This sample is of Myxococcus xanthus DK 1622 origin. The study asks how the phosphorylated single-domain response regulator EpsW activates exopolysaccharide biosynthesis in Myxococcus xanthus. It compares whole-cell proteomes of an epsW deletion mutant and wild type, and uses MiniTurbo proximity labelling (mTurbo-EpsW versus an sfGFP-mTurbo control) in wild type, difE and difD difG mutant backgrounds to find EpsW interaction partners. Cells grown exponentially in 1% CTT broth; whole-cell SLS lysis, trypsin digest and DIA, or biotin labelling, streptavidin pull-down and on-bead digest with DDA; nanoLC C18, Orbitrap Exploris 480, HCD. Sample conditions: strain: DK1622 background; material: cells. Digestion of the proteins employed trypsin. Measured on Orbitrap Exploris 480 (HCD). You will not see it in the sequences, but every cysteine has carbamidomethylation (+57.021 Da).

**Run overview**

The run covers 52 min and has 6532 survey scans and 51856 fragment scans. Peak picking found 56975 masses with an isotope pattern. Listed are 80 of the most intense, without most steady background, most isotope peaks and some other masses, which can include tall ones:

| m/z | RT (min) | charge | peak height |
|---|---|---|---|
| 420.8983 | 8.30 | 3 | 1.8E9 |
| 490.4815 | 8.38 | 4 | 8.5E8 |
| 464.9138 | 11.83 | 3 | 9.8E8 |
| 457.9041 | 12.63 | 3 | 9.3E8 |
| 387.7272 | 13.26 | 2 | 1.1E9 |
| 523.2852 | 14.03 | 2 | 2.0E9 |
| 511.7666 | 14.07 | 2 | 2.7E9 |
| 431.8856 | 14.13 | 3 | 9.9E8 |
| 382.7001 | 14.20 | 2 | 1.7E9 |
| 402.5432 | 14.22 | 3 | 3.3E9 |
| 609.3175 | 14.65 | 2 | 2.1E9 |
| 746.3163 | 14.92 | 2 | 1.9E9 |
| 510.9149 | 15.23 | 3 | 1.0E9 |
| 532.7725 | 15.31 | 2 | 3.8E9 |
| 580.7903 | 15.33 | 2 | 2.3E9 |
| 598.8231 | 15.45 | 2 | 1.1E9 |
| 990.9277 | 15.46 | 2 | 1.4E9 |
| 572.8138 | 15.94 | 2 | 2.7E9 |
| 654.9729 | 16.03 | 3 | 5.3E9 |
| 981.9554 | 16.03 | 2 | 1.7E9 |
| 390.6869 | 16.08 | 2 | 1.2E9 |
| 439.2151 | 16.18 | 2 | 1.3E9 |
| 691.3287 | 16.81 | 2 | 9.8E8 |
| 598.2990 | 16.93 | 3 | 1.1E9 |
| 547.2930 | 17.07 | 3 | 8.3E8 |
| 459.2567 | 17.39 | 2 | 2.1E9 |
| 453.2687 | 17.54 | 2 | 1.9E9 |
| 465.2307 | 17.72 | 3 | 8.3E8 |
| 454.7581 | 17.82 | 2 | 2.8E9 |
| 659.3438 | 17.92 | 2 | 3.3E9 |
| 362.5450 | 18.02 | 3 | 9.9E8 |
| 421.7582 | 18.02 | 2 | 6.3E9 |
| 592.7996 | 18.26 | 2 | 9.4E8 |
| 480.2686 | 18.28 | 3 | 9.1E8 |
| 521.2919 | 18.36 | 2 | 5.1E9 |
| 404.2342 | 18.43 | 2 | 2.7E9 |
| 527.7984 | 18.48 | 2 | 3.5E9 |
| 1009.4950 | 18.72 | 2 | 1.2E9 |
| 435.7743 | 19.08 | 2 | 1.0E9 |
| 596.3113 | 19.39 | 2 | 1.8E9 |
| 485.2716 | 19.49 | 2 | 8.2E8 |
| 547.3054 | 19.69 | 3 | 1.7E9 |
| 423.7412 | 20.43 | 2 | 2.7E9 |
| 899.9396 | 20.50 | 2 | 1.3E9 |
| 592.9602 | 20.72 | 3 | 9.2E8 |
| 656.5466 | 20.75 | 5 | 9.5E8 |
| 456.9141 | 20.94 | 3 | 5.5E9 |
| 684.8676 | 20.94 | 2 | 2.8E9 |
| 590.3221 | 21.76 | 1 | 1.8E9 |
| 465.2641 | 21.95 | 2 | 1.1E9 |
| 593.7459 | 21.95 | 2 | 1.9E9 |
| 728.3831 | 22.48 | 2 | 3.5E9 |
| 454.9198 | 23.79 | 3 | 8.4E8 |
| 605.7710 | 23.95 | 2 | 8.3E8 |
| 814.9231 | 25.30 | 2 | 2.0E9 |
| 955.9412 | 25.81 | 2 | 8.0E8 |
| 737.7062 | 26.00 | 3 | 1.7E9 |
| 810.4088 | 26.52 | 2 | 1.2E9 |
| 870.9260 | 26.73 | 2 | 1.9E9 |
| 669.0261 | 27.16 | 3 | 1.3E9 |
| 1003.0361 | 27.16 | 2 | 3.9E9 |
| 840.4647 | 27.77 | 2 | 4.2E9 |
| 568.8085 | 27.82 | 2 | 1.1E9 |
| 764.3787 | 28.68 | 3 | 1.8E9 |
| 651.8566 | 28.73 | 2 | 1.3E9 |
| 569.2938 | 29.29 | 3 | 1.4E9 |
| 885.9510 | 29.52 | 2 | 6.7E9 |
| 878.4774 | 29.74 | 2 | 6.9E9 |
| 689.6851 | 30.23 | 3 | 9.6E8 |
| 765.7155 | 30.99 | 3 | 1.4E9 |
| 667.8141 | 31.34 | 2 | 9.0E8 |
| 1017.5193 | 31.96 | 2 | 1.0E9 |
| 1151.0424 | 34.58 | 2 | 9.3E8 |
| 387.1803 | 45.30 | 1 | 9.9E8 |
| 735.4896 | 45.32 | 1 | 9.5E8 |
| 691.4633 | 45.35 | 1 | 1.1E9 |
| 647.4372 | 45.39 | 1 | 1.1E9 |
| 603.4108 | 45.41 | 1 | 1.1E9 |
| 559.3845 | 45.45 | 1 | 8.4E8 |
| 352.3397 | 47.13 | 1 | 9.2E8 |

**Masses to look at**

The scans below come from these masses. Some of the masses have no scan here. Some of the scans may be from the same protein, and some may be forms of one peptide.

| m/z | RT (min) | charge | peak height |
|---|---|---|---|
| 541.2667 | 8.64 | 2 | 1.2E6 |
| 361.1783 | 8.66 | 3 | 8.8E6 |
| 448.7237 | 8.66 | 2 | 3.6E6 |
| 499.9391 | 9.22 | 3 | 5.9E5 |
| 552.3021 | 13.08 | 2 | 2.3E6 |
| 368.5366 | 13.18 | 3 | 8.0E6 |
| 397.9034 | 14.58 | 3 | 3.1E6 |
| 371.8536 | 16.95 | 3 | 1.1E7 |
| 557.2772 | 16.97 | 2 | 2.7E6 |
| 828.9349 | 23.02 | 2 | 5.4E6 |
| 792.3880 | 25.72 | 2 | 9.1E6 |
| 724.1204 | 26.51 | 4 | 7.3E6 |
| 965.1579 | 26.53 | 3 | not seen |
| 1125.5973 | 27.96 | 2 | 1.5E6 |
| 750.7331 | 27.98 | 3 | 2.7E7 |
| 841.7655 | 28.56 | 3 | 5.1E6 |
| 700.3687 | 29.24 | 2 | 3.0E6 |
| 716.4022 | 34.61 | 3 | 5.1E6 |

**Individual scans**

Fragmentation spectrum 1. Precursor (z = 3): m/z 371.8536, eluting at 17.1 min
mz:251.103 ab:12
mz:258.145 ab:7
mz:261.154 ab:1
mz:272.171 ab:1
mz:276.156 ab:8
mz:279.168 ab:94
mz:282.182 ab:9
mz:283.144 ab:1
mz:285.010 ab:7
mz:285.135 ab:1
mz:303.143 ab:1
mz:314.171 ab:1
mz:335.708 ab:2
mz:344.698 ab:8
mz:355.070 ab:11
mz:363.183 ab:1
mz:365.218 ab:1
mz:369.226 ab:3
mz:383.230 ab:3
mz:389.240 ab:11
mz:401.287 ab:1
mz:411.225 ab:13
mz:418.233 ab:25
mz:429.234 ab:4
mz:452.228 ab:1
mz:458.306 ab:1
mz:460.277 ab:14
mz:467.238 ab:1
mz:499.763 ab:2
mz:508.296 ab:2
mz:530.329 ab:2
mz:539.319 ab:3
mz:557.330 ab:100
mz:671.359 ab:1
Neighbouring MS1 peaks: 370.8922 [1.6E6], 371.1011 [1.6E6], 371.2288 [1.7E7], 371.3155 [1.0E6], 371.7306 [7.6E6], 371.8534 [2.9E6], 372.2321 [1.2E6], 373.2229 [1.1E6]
Annotation: [(272.171, "y2+ +PR"), (369.226, "y3+ +P"), (344.698, "y5++ +YR"), (418.233, "y6++ +F"), (499.763, "y7++ +Y"), (508.296, "y4-NH3+"), (671.359, "y5-NH3+"), (251.103, "a2+")]
Ranked matches: {"DYFYRPPR": "99%"}
Protein: Large ribosomal subunit protein uL4 (rplD, Q1D774)

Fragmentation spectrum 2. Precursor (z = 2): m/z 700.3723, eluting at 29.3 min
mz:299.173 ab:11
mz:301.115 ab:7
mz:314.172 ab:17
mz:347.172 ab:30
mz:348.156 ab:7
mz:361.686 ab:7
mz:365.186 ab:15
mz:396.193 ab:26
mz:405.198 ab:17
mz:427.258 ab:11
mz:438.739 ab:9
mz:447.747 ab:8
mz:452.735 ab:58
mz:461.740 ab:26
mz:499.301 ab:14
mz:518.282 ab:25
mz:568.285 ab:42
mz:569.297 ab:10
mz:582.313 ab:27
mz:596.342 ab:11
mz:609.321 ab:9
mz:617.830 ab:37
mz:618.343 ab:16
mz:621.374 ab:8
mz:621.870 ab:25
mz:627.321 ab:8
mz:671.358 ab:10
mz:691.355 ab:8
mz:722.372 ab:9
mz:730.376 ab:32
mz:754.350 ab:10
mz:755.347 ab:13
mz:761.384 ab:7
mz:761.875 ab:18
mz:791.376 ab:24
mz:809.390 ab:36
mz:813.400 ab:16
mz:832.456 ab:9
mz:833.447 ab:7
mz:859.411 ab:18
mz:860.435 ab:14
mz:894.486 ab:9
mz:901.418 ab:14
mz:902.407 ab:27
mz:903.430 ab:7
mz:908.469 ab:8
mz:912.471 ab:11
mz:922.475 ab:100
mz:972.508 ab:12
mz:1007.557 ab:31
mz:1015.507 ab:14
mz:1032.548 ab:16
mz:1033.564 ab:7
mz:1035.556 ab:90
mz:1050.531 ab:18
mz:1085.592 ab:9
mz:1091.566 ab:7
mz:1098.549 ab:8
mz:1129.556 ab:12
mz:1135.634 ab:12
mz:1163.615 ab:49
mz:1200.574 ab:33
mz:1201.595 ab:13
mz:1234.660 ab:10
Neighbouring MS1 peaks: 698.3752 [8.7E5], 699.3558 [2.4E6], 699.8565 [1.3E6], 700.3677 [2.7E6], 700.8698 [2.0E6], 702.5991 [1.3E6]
Annotation: [(365.186, "y3+ +QAF"), (832.456, "y8+"), (568.285, "b5+"), (361.686, "b7++ +PG"), (809.390, "b8+ +S"), (405.198, "b8++"), (922.475, "b9+ +L"), (461.740, "b9++"), (1035.556, "b10+ +I"), (518.282, "b10++"), (1163.615, "b11+ +Q"), (582.313, "b11++"), (1234.660, "b12+ +A"), (617.830, "b12++"), (347.172, "y3-H2O+"), (348.156, "y3-NH3+"), (791.376, "b8-H2O+"), (396.193, "b8-H2O++"), (452.735, "b9-H2O++"), (609.321, "b12-NH3++"), (1007.557, "a10+"), (596.342, "internal PGSLIQ")]
Ranked matches: {"ARPENPGSLIQAF": "99%"}
Protein: Glutamine-dependent NAD(+) synthetase (nadE, Q1CXA5)

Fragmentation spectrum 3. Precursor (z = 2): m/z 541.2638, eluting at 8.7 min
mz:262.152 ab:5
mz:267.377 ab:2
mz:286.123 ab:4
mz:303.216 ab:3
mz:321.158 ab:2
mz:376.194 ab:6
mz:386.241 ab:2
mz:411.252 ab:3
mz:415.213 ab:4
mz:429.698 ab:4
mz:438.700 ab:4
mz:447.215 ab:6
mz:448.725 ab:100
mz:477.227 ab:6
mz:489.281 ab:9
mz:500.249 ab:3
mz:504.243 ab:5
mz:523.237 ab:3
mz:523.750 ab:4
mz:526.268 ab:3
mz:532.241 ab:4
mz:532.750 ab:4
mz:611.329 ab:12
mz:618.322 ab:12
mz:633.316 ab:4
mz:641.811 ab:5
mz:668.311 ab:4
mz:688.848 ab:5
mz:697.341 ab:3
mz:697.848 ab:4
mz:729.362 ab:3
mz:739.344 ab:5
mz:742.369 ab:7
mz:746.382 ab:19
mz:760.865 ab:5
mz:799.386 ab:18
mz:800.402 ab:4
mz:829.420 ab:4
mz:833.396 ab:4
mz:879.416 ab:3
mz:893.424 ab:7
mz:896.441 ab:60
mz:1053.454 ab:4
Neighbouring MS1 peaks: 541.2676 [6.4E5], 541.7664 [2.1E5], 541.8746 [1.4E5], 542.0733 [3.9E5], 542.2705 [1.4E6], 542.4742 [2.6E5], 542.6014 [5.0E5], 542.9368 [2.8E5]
Annotation: [(411.252, "y3+ +VHR"), (611.329, "y5+ +AE"), (742.369, "y6+ +M"), (799.386, "y7+ +G"), (896.441, "y8+ +P"), (448.725, "y8++"), (879.416, "y8-NH3+"), (504.243, "y9-NH3++"), (532.750, "precursor-NH3++"), (286.123, "internal PGM")]
Ranked matches: {"GQPGMAEVHR": "99%"}
Protein: Glutamine-dependent NAD(+) synthetase (nadE, Q1CXA5)
Further peaks fit a co-eluting peptide: STM[Oxidation]QELNSR, charge 2, m/z 541.25; its peaks: y2+ 262.152, y3+ 376.194, y4+ 489.281, y5+ 618.322, y6+ 746.382

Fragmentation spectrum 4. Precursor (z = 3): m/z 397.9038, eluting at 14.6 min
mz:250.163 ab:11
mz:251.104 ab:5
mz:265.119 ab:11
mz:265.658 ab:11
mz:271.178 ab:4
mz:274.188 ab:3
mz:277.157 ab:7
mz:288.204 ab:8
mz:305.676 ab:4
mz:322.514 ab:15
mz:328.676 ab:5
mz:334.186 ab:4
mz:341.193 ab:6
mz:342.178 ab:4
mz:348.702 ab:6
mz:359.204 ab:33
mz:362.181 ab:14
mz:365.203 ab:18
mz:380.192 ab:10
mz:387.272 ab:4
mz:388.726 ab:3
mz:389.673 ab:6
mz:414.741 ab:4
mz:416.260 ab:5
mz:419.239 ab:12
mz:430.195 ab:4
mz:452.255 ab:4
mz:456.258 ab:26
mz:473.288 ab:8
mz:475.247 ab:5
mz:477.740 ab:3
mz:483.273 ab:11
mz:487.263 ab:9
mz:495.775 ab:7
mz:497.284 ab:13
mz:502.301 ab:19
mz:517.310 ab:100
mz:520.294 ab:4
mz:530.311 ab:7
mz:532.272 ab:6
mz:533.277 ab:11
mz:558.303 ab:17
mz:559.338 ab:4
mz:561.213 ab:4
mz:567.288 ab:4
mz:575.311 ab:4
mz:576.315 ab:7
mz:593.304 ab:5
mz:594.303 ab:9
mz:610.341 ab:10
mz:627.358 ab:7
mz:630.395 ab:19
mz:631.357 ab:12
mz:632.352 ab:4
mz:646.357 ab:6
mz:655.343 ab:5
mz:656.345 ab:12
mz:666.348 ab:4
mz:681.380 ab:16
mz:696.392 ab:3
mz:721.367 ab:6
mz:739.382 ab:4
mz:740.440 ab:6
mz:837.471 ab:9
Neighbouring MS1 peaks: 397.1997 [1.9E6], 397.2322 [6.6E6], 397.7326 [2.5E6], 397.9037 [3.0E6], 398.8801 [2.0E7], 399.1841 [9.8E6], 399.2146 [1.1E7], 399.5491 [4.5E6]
Annotation: [(288.204, "y2+ +LR"), (473.288, "y4+ +QG"), (610.341, "y5+ +H"), (305.676, "y5++"), (681.380, "y6+ +A"), (341.193, "y6++"), (837.471, "y8+ +GV"), (419.239, "y8++"), (497.284, "y10++ +GV"), (271.178, "y2-NH3+"), (456.258, "y4-NH3+")]
Ranked matches: {"VVGVGVAHQGLR": "99%"}
Protein: Glutamine-dependent NAD(+) synthetase (nadE, Q1CXA5)

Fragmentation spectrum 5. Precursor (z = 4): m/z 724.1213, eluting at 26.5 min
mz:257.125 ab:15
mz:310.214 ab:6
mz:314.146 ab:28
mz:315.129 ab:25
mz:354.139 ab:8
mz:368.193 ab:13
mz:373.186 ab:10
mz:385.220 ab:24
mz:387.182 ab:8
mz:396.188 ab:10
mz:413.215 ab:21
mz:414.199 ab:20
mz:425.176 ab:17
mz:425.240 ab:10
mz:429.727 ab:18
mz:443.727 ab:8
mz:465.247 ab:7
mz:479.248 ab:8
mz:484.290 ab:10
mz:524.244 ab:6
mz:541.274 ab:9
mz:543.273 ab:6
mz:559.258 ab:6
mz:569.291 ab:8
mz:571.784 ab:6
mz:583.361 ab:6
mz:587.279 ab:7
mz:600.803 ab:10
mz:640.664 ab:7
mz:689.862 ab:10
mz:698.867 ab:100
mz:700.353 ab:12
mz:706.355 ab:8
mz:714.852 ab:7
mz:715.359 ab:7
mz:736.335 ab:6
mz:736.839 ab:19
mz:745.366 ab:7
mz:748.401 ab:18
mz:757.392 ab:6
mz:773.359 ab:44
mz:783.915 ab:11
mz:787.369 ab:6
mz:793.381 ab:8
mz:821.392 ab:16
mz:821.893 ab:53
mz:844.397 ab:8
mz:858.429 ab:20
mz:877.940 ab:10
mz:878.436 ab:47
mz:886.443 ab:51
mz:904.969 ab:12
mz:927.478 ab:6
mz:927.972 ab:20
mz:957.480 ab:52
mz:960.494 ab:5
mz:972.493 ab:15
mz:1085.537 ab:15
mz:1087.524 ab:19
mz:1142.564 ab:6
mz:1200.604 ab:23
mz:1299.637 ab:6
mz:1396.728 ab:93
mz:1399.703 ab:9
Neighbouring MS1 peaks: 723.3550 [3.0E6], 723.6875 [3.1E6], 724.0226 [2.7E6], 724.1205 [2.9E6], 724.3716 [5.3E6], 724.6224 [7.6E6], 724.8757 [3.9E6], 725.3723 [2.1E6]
Annotation: [(385.220, "y3+ +HTK"), (484.290, "y4+ +V"), (583.361, "y5+ +V"), (972.493, "y8+ +CTQ"), (1087.524, "y9+ +D"), (1200.604, "y10+ +L"), (600.803, "y10++"), (1396.728, "y12+ +PV"), (698.867, "y12++"), (748.401, "y13++ +V"), (783.915, "y14++ +A"), (904.969, "y17++ +GGQ"), (587.279, "b5+"), (773.359, "b6+ +W"), (387.182, "b6++"), (886.443, "b7+ +L"), (443.727, "b7++"), (957.480, "b8+ +A"), (479.248, "b8++"), (1085.537, "b9+ +Q"), (543.273, "b9++"), (1142.564, "b10+ +G"), (571.784, "b10++"), (368.193, "y3-NH3+"), (689.862, "y12-H2O++"), (960.494, "y18-NH3++"), (745.366, "a6+"), (257.125, "internal AQG"), (310.214, "internal PVL"), (314.146, "internal AQGG"), (373.186, "internal RES"), (425.240, "internal PVLD")]
Ranked matches: {"VDRESWLAQGGQAVPVLDCTQVVHTK": "99%"}
Protein: Glutamine-dependent NAD(+) synthetase (nadE, Q1CXA5)
Further peaks fit a co-eluting peptide: DAQVLGLSTDSEFVHHAWR, charge 3, m/z 723.35; its peaks: b3+ 315.129, b4+ 414.199, y4+ 569.291, y5+ 706.355

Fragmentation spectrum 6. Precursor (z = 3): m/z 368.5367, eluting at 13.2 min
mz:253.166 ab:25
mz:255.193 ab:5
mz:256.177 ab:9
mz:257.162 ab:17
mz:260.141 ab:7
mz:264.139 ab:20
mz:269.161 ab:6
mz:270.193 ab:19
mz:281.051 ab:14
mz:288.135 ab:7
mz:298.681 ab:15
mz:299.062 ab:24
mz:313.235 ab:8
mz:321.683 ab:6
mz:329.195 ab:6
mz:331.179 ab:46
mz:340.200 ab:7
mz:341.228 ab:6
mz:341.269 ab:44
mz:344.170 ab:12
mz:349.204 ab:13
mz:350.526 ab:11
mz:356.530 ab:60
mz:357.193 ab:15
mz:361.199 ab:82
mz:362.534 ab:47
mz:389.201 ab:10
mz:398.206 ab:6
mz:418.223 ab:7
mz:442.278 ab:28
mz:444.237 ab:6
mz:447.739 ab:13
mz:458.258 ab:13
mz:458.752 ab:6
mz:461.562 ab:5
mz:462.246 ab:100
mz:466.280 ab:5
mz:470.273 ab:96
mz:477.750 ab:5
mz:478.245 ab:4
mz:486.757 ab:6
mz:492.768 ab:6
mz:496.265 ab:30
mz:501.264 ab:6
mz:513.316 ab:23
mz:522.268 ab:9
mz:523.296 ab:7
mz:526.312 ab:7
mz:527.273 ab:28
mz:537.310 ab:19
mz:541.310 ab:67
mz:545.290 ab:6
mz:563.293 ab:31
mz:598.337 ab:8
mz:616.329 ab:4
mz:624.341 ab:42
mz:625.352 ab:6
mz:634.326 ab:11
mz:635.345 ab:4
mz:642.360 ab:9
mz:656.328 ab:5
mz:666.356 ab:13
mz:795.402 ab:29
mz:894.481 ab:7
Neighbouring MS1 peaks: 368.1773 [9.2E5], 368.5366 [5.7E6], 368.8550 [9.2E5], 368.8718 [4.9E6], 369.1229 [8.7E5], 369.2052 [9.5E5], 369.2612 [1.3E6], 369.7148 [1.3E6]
Annotation: [(361.199, "y2+ +WR"), (462.246, "y3+ +T"), (563.293, "y4+ +T"), (634.326, "y5+ +A"), (270.193, "b2+ +LR"), (341.228, "b3+ +A"), (470.273, "b4+ +E"), (541.310, "b5+ +A"), (642.360, "b6+ +T"), (321.683, "b6++"), (344.170, "y2-NH3+"), (444.237, "y3-H2O+"), (545.290, "y4-H2O+"), (486.757, "y8-H2O++"), (253.166, "b2-NH3+"), (523.296, "b5-H2O+"), (624.341, "b6-H2O+"), (313.235, "a3+"), (442.278, "a4+"), (513.316, "a5+"), (362.534, "precursor-H2O+++"), (260.141, "internal TW-CO"), (288.135, "internal TW")]
Ranked matches: {"LRAEATTWR": "99%"}
Protein: Glutamine-dependent NAD(+) synthetase (nadE, Q1CXA5)

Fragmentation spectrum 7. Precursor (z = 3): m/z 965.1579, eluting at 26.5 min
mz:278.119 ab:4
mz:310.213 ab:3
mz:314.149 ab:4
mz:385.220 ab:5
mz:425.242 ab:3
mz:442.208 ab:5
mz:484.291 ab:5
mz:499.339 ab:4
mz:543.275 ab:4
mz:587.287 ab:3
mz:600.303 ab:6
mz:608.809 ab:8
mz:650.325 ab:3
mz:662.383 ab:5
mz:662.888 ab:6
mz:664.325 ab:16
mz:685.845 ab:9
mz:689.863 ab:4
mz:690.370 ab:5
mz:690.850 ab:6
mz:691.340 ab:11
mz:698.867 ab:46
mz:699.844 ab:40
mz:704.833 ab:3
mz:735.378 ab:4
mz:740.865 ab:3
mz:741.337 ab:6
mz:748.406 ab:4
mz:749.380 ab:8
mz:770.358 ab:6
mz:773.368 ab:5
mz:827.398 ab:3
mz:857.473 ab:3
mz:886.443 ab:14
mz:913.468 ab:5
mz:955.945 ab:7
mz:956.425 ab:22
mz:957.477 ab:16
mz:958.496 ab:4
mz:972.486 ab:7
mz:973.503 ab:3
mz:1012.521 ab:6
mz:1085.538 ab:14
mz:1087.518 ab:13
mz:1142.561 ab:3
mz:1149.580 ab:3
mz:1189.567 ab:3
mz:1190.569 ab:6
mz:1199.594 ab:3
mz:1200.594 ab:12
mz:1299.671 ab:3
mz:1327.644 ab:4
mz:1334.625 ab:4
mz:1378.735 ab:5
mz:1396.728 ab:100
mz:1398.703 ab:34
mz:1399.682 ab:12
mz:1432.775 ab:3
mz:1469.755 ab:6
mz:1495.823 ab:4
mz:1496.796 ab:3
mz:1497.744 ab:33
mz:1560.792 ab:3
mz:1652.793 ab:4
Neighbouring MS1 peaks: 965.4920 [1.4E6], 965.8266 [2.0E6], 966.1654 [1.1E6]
Same neutral mass as scan 5, at another charge and at about the same time. Recurring here: scan 5's y3+, y4+, y8+, y9+, y10+, y12+, y12++ and y13++.
Annotation: [(385.220, "y3+ +HTK"), (484.291, "y4+ +V"), (972.486, "y8+"), (1087.518, "y9+ +D"), (1200.594, "y10+ +L"), (1299.671, "y11+ +V"), (1396.728, "y12+ +P"), (698.867, "y12++"), (1495.823, "y13+ +V"), (748.406, "y13++"), (587.287, "b5+"), (773.368, "b6+ +W"), (886.443, "b7+ +L"), (957.477, "b8+ +A"), (1085.538, "b9+ +Q"), (543.275, "b9++"), (1142.561, "b10+ +G"), (1199.594, "b11+ +G"), (600.303, "b11++"), (1327.644, "b12+ +Q"), (664.325, "b12++"), (1398.703, "b13+ +A"), (699.844, "b13++"), (1497.744, "b14+ +V"), (749.380, "b14++"), (1378.735, "y12-H2O+"), (689.863, "y12-H2O++"), (690.850, "b13-H2O++"), (691.340, "b13-NH3++"), (740.865, "b14-NH3++"), (1469.755, "a14+"), (310.213, "internal PVL"), (314.149, "internal AQGG"), (425.242, "internal PVLD"), (690.370, "y12-H2O++ isotope")]
Ranked matches: {"VDRESWLAQGGQAVPVLDCTQVVHTK": "99%"}
Protein: Glutamine-dependent NAD(+) synthetase (nadE, Q1CXA5)

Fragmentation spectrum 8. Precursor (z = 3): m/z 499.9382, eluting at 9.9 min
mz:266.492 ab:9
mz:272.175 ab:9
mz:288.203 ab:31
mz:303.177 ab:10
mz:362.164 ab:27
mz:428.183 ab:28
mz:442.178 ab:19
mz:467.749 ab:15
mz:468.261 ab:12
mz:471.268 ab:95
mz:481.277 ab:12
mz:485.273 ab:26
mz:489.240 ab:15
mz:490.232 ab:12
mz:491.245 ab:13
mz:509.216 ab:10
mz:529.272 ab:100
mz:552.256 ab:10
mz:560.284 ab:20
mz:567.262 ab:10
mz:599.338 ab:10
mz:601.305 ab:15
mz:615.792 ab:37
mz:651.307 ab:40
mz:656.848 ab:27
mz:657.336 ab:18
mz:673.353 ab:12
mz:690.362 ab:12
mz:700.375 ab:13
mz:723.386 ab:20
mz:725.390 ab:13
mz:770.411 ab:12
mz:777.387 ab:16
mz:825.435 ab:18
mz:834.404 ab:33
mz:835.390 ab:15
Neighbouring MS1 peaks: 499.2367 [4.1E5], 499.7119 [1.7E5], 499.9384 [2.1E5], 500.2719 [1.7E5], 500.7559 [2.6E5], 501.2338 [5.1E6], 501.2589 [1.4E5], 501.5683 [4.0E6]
Annotation: [(303.177, "y2+ +QR"), (489.240, "y4+ +GE"), (560.284, "y5+ +A"), (673.353, "y6+ +L"), (485.273, "y9++ +PAK"), (599.338, "y11++ +VE"), (656.848, "y12++ +D"), (825.435, "b8+")]
Ranked matches: {"GKDVEPAKLAGEQR": "99%"}
Protein: Small ribosomal subunit protein uS5 (rpsE, Q1D758)

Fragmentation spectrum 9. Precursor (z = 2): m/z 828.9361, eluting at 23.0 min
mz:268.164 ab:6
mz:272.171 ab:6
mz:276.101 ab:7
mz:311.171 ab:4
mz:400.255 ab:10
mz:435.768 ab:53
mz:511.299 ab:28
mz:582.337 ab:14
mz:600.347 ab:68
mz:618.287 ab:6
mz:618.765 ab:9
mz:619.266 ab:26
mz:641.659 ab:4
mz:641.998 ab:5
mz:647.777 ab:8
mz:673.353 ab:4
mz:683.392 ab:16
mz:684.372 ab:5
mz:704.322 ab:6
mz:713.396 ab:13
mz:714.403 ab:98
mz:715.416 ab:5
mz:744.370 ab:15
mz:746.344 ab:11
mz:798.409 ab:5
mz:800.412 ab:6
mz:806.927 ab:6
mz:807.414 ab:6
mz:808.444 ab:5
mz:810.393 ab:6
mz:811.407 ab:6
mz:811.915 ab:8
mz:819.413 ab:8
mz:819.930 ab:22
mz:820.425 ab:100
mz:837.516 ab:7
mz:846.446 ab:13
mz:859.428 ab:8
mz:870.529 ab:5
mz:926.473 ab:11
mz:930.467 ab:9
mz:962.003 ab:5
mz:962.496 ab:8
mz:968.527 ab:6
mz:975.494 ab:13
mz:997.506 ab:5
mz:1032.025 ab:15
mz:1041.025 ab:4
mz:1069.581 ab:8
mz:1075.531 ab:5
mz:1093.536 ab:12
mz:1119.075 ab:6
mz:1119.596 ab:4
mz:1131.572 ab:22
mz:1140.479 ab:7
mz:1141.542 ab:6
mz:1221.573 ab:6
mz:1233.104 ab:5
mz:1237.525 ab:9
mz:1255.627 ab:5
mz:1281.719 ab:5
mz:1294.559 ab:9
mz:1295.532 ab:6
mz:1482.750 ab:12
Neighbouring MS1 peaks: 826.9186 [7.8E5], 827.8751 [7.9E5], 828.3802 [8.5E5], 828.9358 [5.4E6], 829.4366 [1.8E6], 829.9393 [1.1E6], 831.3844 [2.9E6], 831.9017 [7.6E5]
Annotation: [(870.529, "y7+"), (435.768, "y7++"), (600.347, "y10++ +LTD"), (714.403, "y12++ +LD"), (1255.627, "b11+"), (1482.750, "b13+ +IN"), (968.527, "y8-NH3+"), (1069.581, "y9-NH3+"), (819.930, "precursor-H2O++"), (820.425, "precursor-NH3++")]
Ranked matches: {"NDLDLTDRVVNINR": "70%"}
Protein: Small ribosomal subunit protein uS5 (rpsE, Q1D758), if the peptide is right

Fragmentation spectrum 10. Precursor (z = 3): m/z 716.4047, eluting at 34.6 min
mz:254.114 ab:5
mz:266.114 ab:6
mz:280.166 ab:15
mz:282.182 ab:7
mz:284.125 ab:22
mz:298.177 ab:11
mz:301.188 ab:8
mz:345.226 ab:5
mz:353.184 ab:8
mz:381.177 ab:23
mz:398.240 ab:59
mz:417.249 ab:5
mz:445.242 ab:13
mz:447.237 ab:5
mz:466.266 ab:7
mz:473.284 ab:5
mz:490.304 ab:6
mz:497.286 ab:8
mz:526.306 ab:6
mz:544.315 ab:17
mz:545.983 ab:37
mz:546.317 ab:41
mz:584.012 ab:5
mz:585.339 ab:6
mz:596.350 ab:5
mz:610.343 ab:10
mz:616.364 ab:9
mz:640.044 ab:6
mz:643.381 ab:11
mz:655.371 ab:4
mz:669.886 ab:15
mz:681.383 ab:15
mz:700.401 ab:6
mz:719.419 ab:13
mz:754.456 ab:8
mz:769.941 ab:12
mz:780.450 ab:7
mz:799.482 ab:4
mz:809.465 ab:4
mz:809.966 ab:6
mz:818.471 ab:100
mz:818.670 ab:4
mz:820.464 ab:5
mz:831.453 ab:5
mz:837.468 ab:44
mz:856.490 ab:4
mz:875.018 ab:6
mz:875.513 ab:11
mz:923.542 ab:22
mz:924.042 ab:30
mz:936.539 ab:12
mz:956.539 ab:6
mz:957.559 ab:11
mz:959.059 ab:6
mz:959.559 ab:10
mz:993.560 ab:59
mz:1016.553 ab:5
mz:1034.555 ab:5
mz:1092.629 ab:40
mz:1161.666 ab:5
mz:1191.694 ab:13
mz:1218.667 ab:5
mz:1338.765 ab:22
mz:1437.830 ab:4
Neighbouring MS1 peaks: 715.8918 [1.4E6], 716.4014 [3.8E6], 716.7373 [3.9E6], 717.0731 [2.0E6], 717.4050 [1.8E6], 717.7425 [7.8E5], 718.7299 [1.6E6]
Against scan 4, this peptide measures about 955.50 Da heavier. Shared peaks include that scan's y4+, y5+, y6+, y8+ and y10++.
Annotation: [(345.226, "y3+ +GLR"), (473.284, "y4+ +Q"), (610.343, "y5+ +H"), (681.383, "y6+ +A"), (780.450, "y7+ +V"), (837.468, "y8+ +G"), (936.539, "y9+ +V"), (993.560, "y10+ +G"), (497.286, "y10++"), (1092.629, "y11+ +V"), (1191.694, "y12+ +V"), (596.350, "y12++"), (1338.765, "y13+ +F"), (669.886, "y13++"), (1437.830, "y14+ +V"), (719.419, "y14++"), (769.941, "y15++ +T"), (818.471, "y16++ +P"), (875.018, "y17++ +L"), (923.542, "y18++ +P"), (959.059, "y19++ +A"), (809.465, "y16-H2O++"), (809.966, "y16-NH3++"), (284.125, "b3-H2O+"), (381.177, "b4-H2O+"), (280.166, "internal PTV-H2O"), (282.182, "internal APL"), (298.177, "internal PTV"), (445.242, "internal PTVF"), (544.315, "internal PTVFV"), (643.381, "internal PTVFVV"), (875.513, "y17++ isotope"), (924.042, "y18++ isotope"), (959.559, "y19++ isotope")]
Ranked matches: {"ETAPLPTVFVVGVGVAHQGLR": "99%"}
Protein: Glutamine-dependent NAD(+) synthetase (nadE, Q1CXA5)

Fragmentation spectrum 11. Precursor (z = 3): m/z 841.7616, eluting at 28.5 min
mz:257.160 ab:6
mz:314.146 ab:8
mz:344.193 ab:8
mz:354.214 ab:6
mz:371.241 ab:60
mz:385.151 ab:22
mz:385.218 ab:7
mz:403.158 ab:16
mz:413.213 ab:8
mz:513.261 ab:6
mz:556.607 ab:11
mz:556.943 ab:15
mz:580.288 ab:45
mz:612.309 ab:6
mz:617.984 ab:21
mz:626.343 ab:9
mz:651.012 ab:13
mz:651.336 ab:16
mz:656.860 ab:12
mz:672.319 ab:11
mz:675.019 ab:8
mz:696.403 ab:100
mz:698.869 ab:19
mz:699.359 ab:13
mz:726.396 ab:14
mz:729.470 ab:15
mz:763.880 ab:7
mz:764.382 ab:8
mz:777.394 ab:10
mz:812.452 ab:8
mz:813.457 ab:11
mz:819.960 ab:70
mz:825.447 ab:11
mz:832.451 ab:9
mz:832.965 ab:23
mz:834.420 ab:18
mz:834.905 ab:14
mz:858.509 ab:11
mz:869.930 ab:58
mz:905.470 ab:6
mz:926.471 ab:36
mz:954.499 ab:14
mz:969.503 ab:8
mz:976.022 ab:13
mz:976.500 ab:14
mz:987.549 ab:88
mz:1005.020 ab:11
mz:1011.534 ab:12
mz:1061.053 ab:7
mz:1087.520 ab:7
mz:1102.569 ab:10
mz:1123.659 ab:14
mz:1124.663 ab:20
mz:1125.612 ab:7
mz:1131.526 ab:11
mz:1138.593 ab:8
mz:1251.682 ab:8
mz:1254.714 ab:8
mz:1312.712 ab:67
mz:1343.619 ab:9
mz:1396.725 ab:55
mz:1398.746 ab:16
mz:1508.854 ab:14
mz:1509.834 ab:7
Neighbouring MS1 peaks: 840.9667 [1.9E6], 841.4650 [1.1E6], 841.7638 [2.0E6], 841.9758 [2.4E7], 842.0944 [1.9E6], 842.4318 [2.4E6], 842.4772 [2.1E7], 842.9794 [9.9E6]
Relative to scan 7, this peptide measures about 370.19 Da lighter. Recurring here: scan 7's y3+, y9+, y12+ and y12++.
Annotation: [(385.218, "y3+ +HTK"), (812.452, "y7+"), (1087.520, "y9+ +DC"), (1396.725, "y12+ +PVL"), (698.869, "y12++"), (1061.053, "y20++"), (403.158, "b3+ +ESW"), (954.499, "y8-H2O+"), (385.151, "b3-H2O+")]
Ranked matches: {"ESWLAQGGQAVPVLDCTQVVHTK": "60%"}
Protein: Glutamine-dependent NAD(+) synthetase (nadE, Q1CXA5), if the peptide is right

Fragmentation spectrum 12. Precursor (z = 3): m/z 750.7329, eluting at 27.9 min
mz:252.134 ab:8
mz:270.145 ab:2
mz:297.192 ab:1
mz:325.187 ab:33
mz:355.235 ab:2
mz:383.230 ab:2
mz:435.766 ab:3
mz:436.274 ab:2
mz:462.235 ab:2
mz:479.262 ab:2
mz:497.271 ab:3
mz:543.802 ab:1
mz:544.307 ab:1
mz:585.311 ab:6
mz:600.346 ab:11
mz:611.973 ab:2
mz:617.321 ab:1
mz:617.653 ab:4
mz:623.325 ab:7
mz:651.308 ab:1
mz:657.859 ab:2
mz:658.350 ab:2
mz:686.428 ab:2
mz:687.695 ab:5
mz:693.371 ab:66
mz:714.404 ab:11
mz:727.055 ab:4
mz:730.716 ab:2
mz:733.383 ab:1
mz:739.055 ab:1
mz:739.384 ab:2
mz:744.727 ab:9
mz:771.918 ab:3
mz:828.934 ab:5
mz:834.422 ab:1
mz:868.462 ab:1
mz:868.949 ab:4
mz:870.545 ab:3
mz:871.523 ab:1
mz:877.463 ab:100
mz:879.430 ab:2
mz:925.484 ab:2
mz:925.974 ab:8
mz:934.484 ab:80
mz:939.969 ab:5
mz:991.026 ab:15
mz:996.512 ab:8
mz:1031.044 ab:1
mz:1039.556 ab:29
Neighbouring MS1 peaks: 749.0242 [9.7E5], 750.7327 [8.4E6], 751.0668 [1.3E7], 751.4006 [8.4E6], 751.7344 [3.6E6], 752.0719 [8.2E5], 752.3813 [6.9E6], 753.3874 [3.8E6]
Annotation: [(435.766, "y7++"), (543.802, "y9++ +TD"), (600.346, "y10++ +L"), (657.859, "y11++ +D"), (714.404, "y12++ +L"), (771.918, "y13++ +D"), (828.934, "y14++ +N"), (877.463, "y15++ +P"), (934.484, "y16++ +N"), (991.026, "y17++ +I"), (1039.556, "y18++ +P"), (693.371, "y18+++"), (727.055, "y19+++ +T"), (270.145, "b3+ +ATP"), (383.230, "b4+ +I"), (497.271, "b5+ +N"), (868.462, "y15-H2O++"), (868.949, "y15-NH3++"), (925.484, "y16-H2O++"), (925.974, "y16-NH3++"), (1031.044, "y18-NH3++"), (252.134, "b3-H2O+"), (479.262, "b5-H2O+"), (355.235, "a4+"), (744.727, "precursor-H2O+++"), (325.187, "internal PIN"), (651.308, "internal PINPND"), (544.307, "y9++ isotope")]
Ranked matches: {"ATPINPNDLDLTDRVVNINR": "99%"}
Protein: Small ribosomal subunit protein uS5 (rpsE, Q1D758)

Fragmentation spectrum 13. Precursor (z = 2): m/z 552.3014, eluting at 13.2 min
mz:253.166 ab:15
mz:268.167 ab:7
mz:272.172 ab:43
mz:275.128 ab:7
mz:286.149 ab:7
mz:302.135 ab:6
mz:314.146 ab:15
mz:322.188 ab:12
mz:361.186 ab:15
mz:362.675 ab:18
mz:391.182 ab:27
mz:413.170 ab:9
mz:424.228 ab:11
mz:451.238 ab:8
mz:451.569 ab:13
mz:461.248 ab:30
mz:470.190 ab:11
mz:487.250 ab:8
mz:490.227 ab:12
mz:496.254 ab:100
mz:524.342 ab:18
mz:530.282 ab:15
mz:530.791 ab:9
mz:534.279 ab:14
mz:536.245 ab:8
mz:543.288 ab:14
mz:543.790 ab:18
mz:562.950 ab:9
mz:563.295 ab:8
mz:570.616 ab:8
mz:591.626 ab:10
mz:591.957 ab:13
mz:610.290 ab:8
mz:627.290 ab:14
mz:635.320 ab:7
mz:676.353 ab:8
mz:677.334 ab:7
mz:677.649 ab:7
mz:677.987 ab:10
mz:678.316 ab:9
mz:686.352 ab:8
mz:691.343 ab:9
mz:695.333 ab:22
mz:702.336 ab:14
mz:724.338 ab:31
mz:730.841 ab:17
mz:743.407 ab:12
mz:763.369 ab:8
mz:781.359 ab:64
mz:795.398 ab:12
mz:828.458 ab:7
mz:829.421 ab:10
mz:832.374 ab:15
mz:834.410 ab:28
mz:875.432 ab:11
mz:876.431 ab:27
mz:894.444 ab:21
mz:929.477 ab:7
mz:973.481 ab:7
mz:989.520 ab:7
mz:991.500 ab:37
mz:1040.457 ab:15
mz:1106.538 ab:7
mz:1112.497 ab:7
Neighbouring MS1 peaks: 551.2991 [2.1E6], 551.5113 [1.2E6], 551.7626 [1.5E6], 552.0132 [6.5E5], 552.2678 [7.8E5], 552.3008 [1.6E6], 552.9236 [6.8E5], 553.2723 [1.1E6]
Annotation: [(563.295, "y4+"), (763.369, "y6+ +EA"), (834.410, "y7+ +A"), (743.407, "b7+"), (929.477, "b8+ +W"), (973.481, "y8-NH3+"), (487.250, "y8-NH3++"), (253.166, "b2-NH3+"), (543.288, "precursor-H2O++"), (543.790, "precursor-NH3++")]
Ranked matches: {"LRAEATTWR": "90%"}
Protein: Glutamine-dependent NAD(+) synthetase (nadE, Q1CXA5)

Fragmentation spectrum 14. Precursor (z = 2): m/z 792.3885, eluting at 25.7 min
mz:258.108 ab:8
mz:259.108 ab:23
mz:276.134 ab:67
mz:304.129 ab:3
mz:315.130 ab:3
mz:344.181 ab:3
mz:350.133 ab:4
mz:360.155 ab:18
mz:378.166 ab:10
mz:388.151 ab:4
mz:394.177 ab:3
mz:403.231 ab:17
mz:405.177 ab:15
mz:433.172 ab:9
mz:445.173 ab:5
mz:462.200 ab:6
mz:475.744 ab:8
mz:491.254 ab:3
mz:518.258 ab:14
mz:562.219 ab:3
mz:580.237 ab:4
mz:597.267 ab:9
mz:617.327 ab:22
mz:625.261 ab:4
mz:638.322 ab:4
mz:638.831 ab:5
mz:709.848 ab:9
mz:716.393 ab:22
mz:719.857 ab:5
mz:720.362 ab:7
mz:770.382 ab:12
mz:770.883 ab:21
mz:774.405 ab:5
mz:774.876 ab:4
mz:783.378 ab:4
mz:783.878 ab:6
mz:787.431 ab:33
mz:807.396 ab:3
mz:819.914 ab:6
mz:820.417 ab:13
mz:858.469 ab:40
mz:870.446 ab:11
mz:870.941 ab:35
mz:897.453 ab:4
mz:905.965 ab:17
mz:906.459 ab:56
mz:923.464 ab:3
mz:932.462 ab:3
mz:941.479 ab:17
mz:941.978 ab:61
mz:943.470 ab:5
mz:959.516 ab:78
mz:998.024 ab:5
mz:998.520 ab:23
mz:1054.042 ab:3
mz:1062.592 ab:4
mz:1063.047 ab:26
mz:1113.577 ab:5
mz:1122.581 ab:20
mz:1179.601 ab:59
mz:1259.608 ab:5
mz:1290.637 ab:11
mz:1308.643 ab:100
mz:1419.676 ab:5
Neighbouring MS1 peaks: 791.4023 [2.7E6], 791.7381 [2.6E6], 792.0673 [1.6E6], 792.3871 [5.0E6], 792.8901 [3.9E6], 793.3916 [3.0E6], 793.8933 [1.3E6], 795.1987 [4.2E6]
Annotation: [(403.231, "y3+ +LDR"), (518.258, "y4+ +D"), (617.327, "y5+ +V"), (716.393, "y6+ +V"), (787.431, "y7+ +A"), (858.469, "y8+ +A"), (959.516, "y9+ +T"), (1122.581, "y10+ +Y"), (1179.601, "y11+ +G"), (1308.643, "y12+ +E"), (276.134, "b2+ +FQ"), (405.177, "b3+ +E"), (462.200, "b4+ +G"), (625.261, "b5+ +Y"), (1290.637, "y12-H2O+"), (1419.676, "y13-NH3+"), (709.848, "y13-H2O++"), (259.108, "b2-NH3+"), (388.151, "b3-NH3+"), (445.173, "b4-NH3+"), (597.267, "a5+"), (783.378, "precursor-H2O++"), (783.878, "precursor-NH3++"), (258.108, "internal QE"), (315.130, "internal QEG"), (350.133, "internal EGY")]
Ranked matches: {"FQEGYTAAVVDLDR": "99%"}
Protein: Glutamine-dependent NAD(+) synthetase (nadE, Q1CXA5)

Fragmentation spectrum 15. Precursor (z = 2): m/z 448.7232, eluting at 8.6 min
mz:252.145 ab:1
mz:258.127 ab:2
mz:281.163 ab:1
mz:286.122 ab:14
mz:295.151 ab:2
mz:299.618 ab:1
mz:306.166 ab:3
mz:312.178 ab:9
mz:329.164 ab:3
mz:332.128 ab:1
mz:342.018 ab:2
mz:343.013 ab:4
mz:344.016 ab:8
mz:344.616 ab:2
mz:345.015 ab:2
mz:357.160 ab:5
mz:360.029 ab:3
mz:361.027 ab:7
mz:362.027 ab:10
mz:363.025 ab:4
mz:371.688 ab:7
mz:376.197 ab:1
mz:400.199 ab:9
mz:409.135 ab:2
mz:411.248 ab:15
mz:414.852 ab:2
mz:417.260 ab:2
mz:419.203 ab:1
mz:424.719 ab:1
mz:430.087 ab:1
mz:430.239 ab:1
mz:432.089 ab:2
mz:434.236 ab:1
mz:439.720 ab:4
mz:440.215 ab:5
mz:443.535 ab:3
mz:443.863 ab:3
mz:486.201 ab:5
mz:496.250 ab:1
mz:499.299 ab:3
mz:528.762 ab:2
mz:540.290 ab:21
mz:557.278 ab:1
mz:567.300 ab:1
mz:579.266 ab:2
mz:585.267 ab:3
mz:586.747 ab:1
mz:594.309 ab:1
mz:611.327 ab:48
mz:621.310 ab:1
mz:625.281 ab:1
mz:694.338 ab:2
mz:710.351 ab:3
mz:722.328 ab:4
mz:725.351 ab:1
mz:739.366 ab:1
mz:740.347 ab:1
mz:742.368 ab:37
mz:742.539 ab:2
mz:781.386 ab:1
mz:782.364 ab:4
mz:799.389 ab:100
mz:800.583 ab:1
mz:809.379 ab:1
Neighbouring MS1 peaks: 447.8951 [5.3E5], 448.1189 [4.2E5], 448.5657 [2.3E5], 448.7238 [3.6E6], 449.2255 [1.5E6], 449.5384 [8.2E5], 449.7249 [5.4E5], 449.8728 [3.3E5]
Compared with scan 3, this peptide measures about 185.08 Da lighter. The two peak together, so the shorter may have broken off the longer in the ion source. Shared peaks include that scan's y3+, y5+, y6+ and y7+.
Annotation: [(312.178, "y2+ +HR"), (411.248, "y3+ +V"), (540.290, "y4+ +E"), (611.327, "y5+ +A"), (306.166, "y5++"), (742.368, "y6+ +M"), (371.688, "y6++"), (799.389, "y7+ +G"), (400.199, "y7++"), (286.122, "b3+ +PGM"), (357.160, "b4+ +A"), (486.201, "b5+ +E"), (585.267, "b6+ +V"), (722.328, "b7+ +H"), (295.151, "y2-NH3+"), (781.386, "y7-H2O+"), (782.364, "y7-NH3+"), (258.127, "a3+"), (329.164, "a4+"), (557.278, "a6+"), (694.338, "a7+"), (439.720, "precursor-H2O++"), (440.215, "precursor-NH3++"), (332.128, "internal MAE")]
Ranked matches: {"PGMAEVHR": "99%"}
Protein: Glutamine-dependent NAD(+) synthetase (nadE, Q1CXA5)

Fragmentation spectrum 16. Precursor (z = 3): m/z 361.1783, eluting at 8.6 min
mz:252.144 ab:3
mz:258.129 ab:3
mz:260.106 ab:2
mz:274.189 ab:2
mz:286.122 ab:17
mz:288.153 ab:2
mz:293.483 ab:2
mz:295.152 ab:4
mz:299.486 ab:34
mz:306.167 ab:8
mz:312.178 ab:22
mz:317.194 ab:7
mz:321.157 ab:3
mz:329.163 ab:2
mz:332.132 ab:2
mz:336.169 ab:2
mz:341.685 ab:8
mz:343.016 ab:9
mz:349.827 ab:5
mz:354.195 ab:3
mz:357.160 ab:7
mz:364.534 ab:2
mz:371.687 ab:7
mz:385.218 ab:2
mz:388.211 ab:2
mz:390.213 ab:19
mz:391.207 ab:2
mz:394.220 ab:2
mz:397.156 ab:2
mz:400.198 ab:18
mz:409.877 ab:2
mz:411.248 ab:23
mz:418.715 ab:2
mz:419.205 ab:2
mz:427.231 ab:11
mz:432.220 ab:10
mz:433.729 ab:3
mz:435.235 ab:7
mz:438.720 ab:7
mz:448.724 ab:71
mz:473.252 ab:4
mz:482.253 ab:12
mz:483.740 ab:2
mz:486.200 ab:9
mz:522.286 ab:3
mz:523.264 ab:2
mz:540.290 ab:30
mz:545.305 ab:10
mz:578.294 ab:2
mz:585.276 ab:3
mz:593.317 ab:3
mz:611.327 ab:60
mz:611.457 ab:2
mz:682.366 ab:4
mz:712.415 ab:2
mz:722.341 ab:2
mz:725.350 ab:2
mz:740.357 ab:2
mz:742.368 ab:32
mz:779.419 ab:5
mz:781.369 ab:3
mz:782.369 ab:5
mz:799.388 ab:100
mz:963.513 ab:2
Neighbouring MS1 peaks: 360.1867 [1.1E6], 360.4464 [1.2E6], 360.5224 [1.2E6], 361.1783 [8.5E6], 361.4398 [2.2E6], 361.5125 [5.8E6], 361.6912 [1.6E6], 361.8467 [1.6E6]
Same neutral mass as scan 3, at another charge and at about the same time. Recurring here: that scan's y3+, y5+, y6+, y7+ and y8++.
Annotation: [(312.178, "y2+ +HR"), (411.248, "y3+ +V"), (540.290, "y4+ +E"), (611.327, "y5+ +A"), (306.167, "y5++"), (742.368, "y6+ +M"), (371.687, "y6++"), (799.388, "y7+ +G"), (400.198, "y7++"), (448.724, "y8++ +P"), (299.486, "y8+++"), (295.152, "y2-NH3+"), (394.220, "y3-NH3+"), (523.264, "y4-NH3+"), (593.317, "y5-H2O+"), (782.369, "y7-NH3+"), (260.106, "internal GMA"), (286.122, "internal PGM"), (357.160, "internal PGMA"), (486.200, "internal PGMAE")]
Ranked matches: {"GQPGMAEVHR": "99%"}
Protein: Glutamine-dependent NAD(+) synthetase (nadE, Q1CXA5)

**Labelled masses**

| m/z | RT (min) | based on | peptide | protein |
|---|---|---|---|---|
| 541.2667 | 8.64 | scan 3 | GQPGMAEVHR | nadE |
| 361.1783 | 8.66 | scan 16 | GQPGMAEVHR | nadE |
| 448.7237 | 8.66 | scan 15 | PGMAEVHR | nadE |
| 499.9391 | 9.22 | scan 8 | GKDVEPAKLAGEQR | rpsE |
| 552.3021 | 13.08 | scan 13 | LRAEATTWR | nadE |
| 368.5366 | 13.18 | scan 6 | LRAEATTWR | nadE |
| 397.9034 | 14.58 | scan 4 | VVGVGVAHQGLR | nadE |
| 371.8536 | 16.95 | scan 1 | DYFYRPPR | rplD |
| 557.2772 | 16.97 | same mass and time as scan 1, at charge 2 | DYFYRPPR | rplD |
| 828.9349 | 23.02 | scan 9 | NDLDLTDRVVNINR (uncertain) | rpsE, if the peptide is right |
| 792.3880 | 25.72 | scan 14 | FQEGYTAAVVDLDR | nadE |
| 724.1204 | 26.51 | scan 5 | VDRESWLAQGGQAVPVLDCTQVVHTK | nadE |
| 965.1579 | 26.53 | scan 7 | VDRESWLAQGGQAVPVLDCTQVVHTK | nadE |
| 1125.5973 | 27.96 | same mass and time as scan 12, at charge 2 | ATPINPNDLDLTDRVVNINR | rpsE |
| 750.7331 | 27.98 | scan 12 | ATPINPNDLDLTDRVVNINR | rpsE |
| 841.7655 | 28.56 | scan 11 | ESWLAQGGQAVPVLDCTQVVHTK (uncertain) | nadE, if the peptide is right |
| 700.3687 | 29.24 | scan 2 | ARPENPGSLIQAF | nadE |
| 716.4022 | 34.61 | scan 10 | ETAPLPTVFVVGVGVAHQGLR | nadE |

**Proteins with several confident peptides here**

- Scans 2, 3, 4, 5, 6, 7, 10, 13, 14, 15 and 16: 8 peptides of Glutamine-dependent NAD(+) synthetase (nadE, Q1CXA5). These scans cover residues 75-95, 131-140, 246-259, 263-297 and 375-387 of its 630 residues. Scan 11 may belong here too.
- Scans 8 and 12: 2 peptides of Small ribosomal subunit protein uS5 (rpsE, Q1D758). These scans cover residues 2-21 and 159-172 of its 173 residues. Scan 9 may belong here too.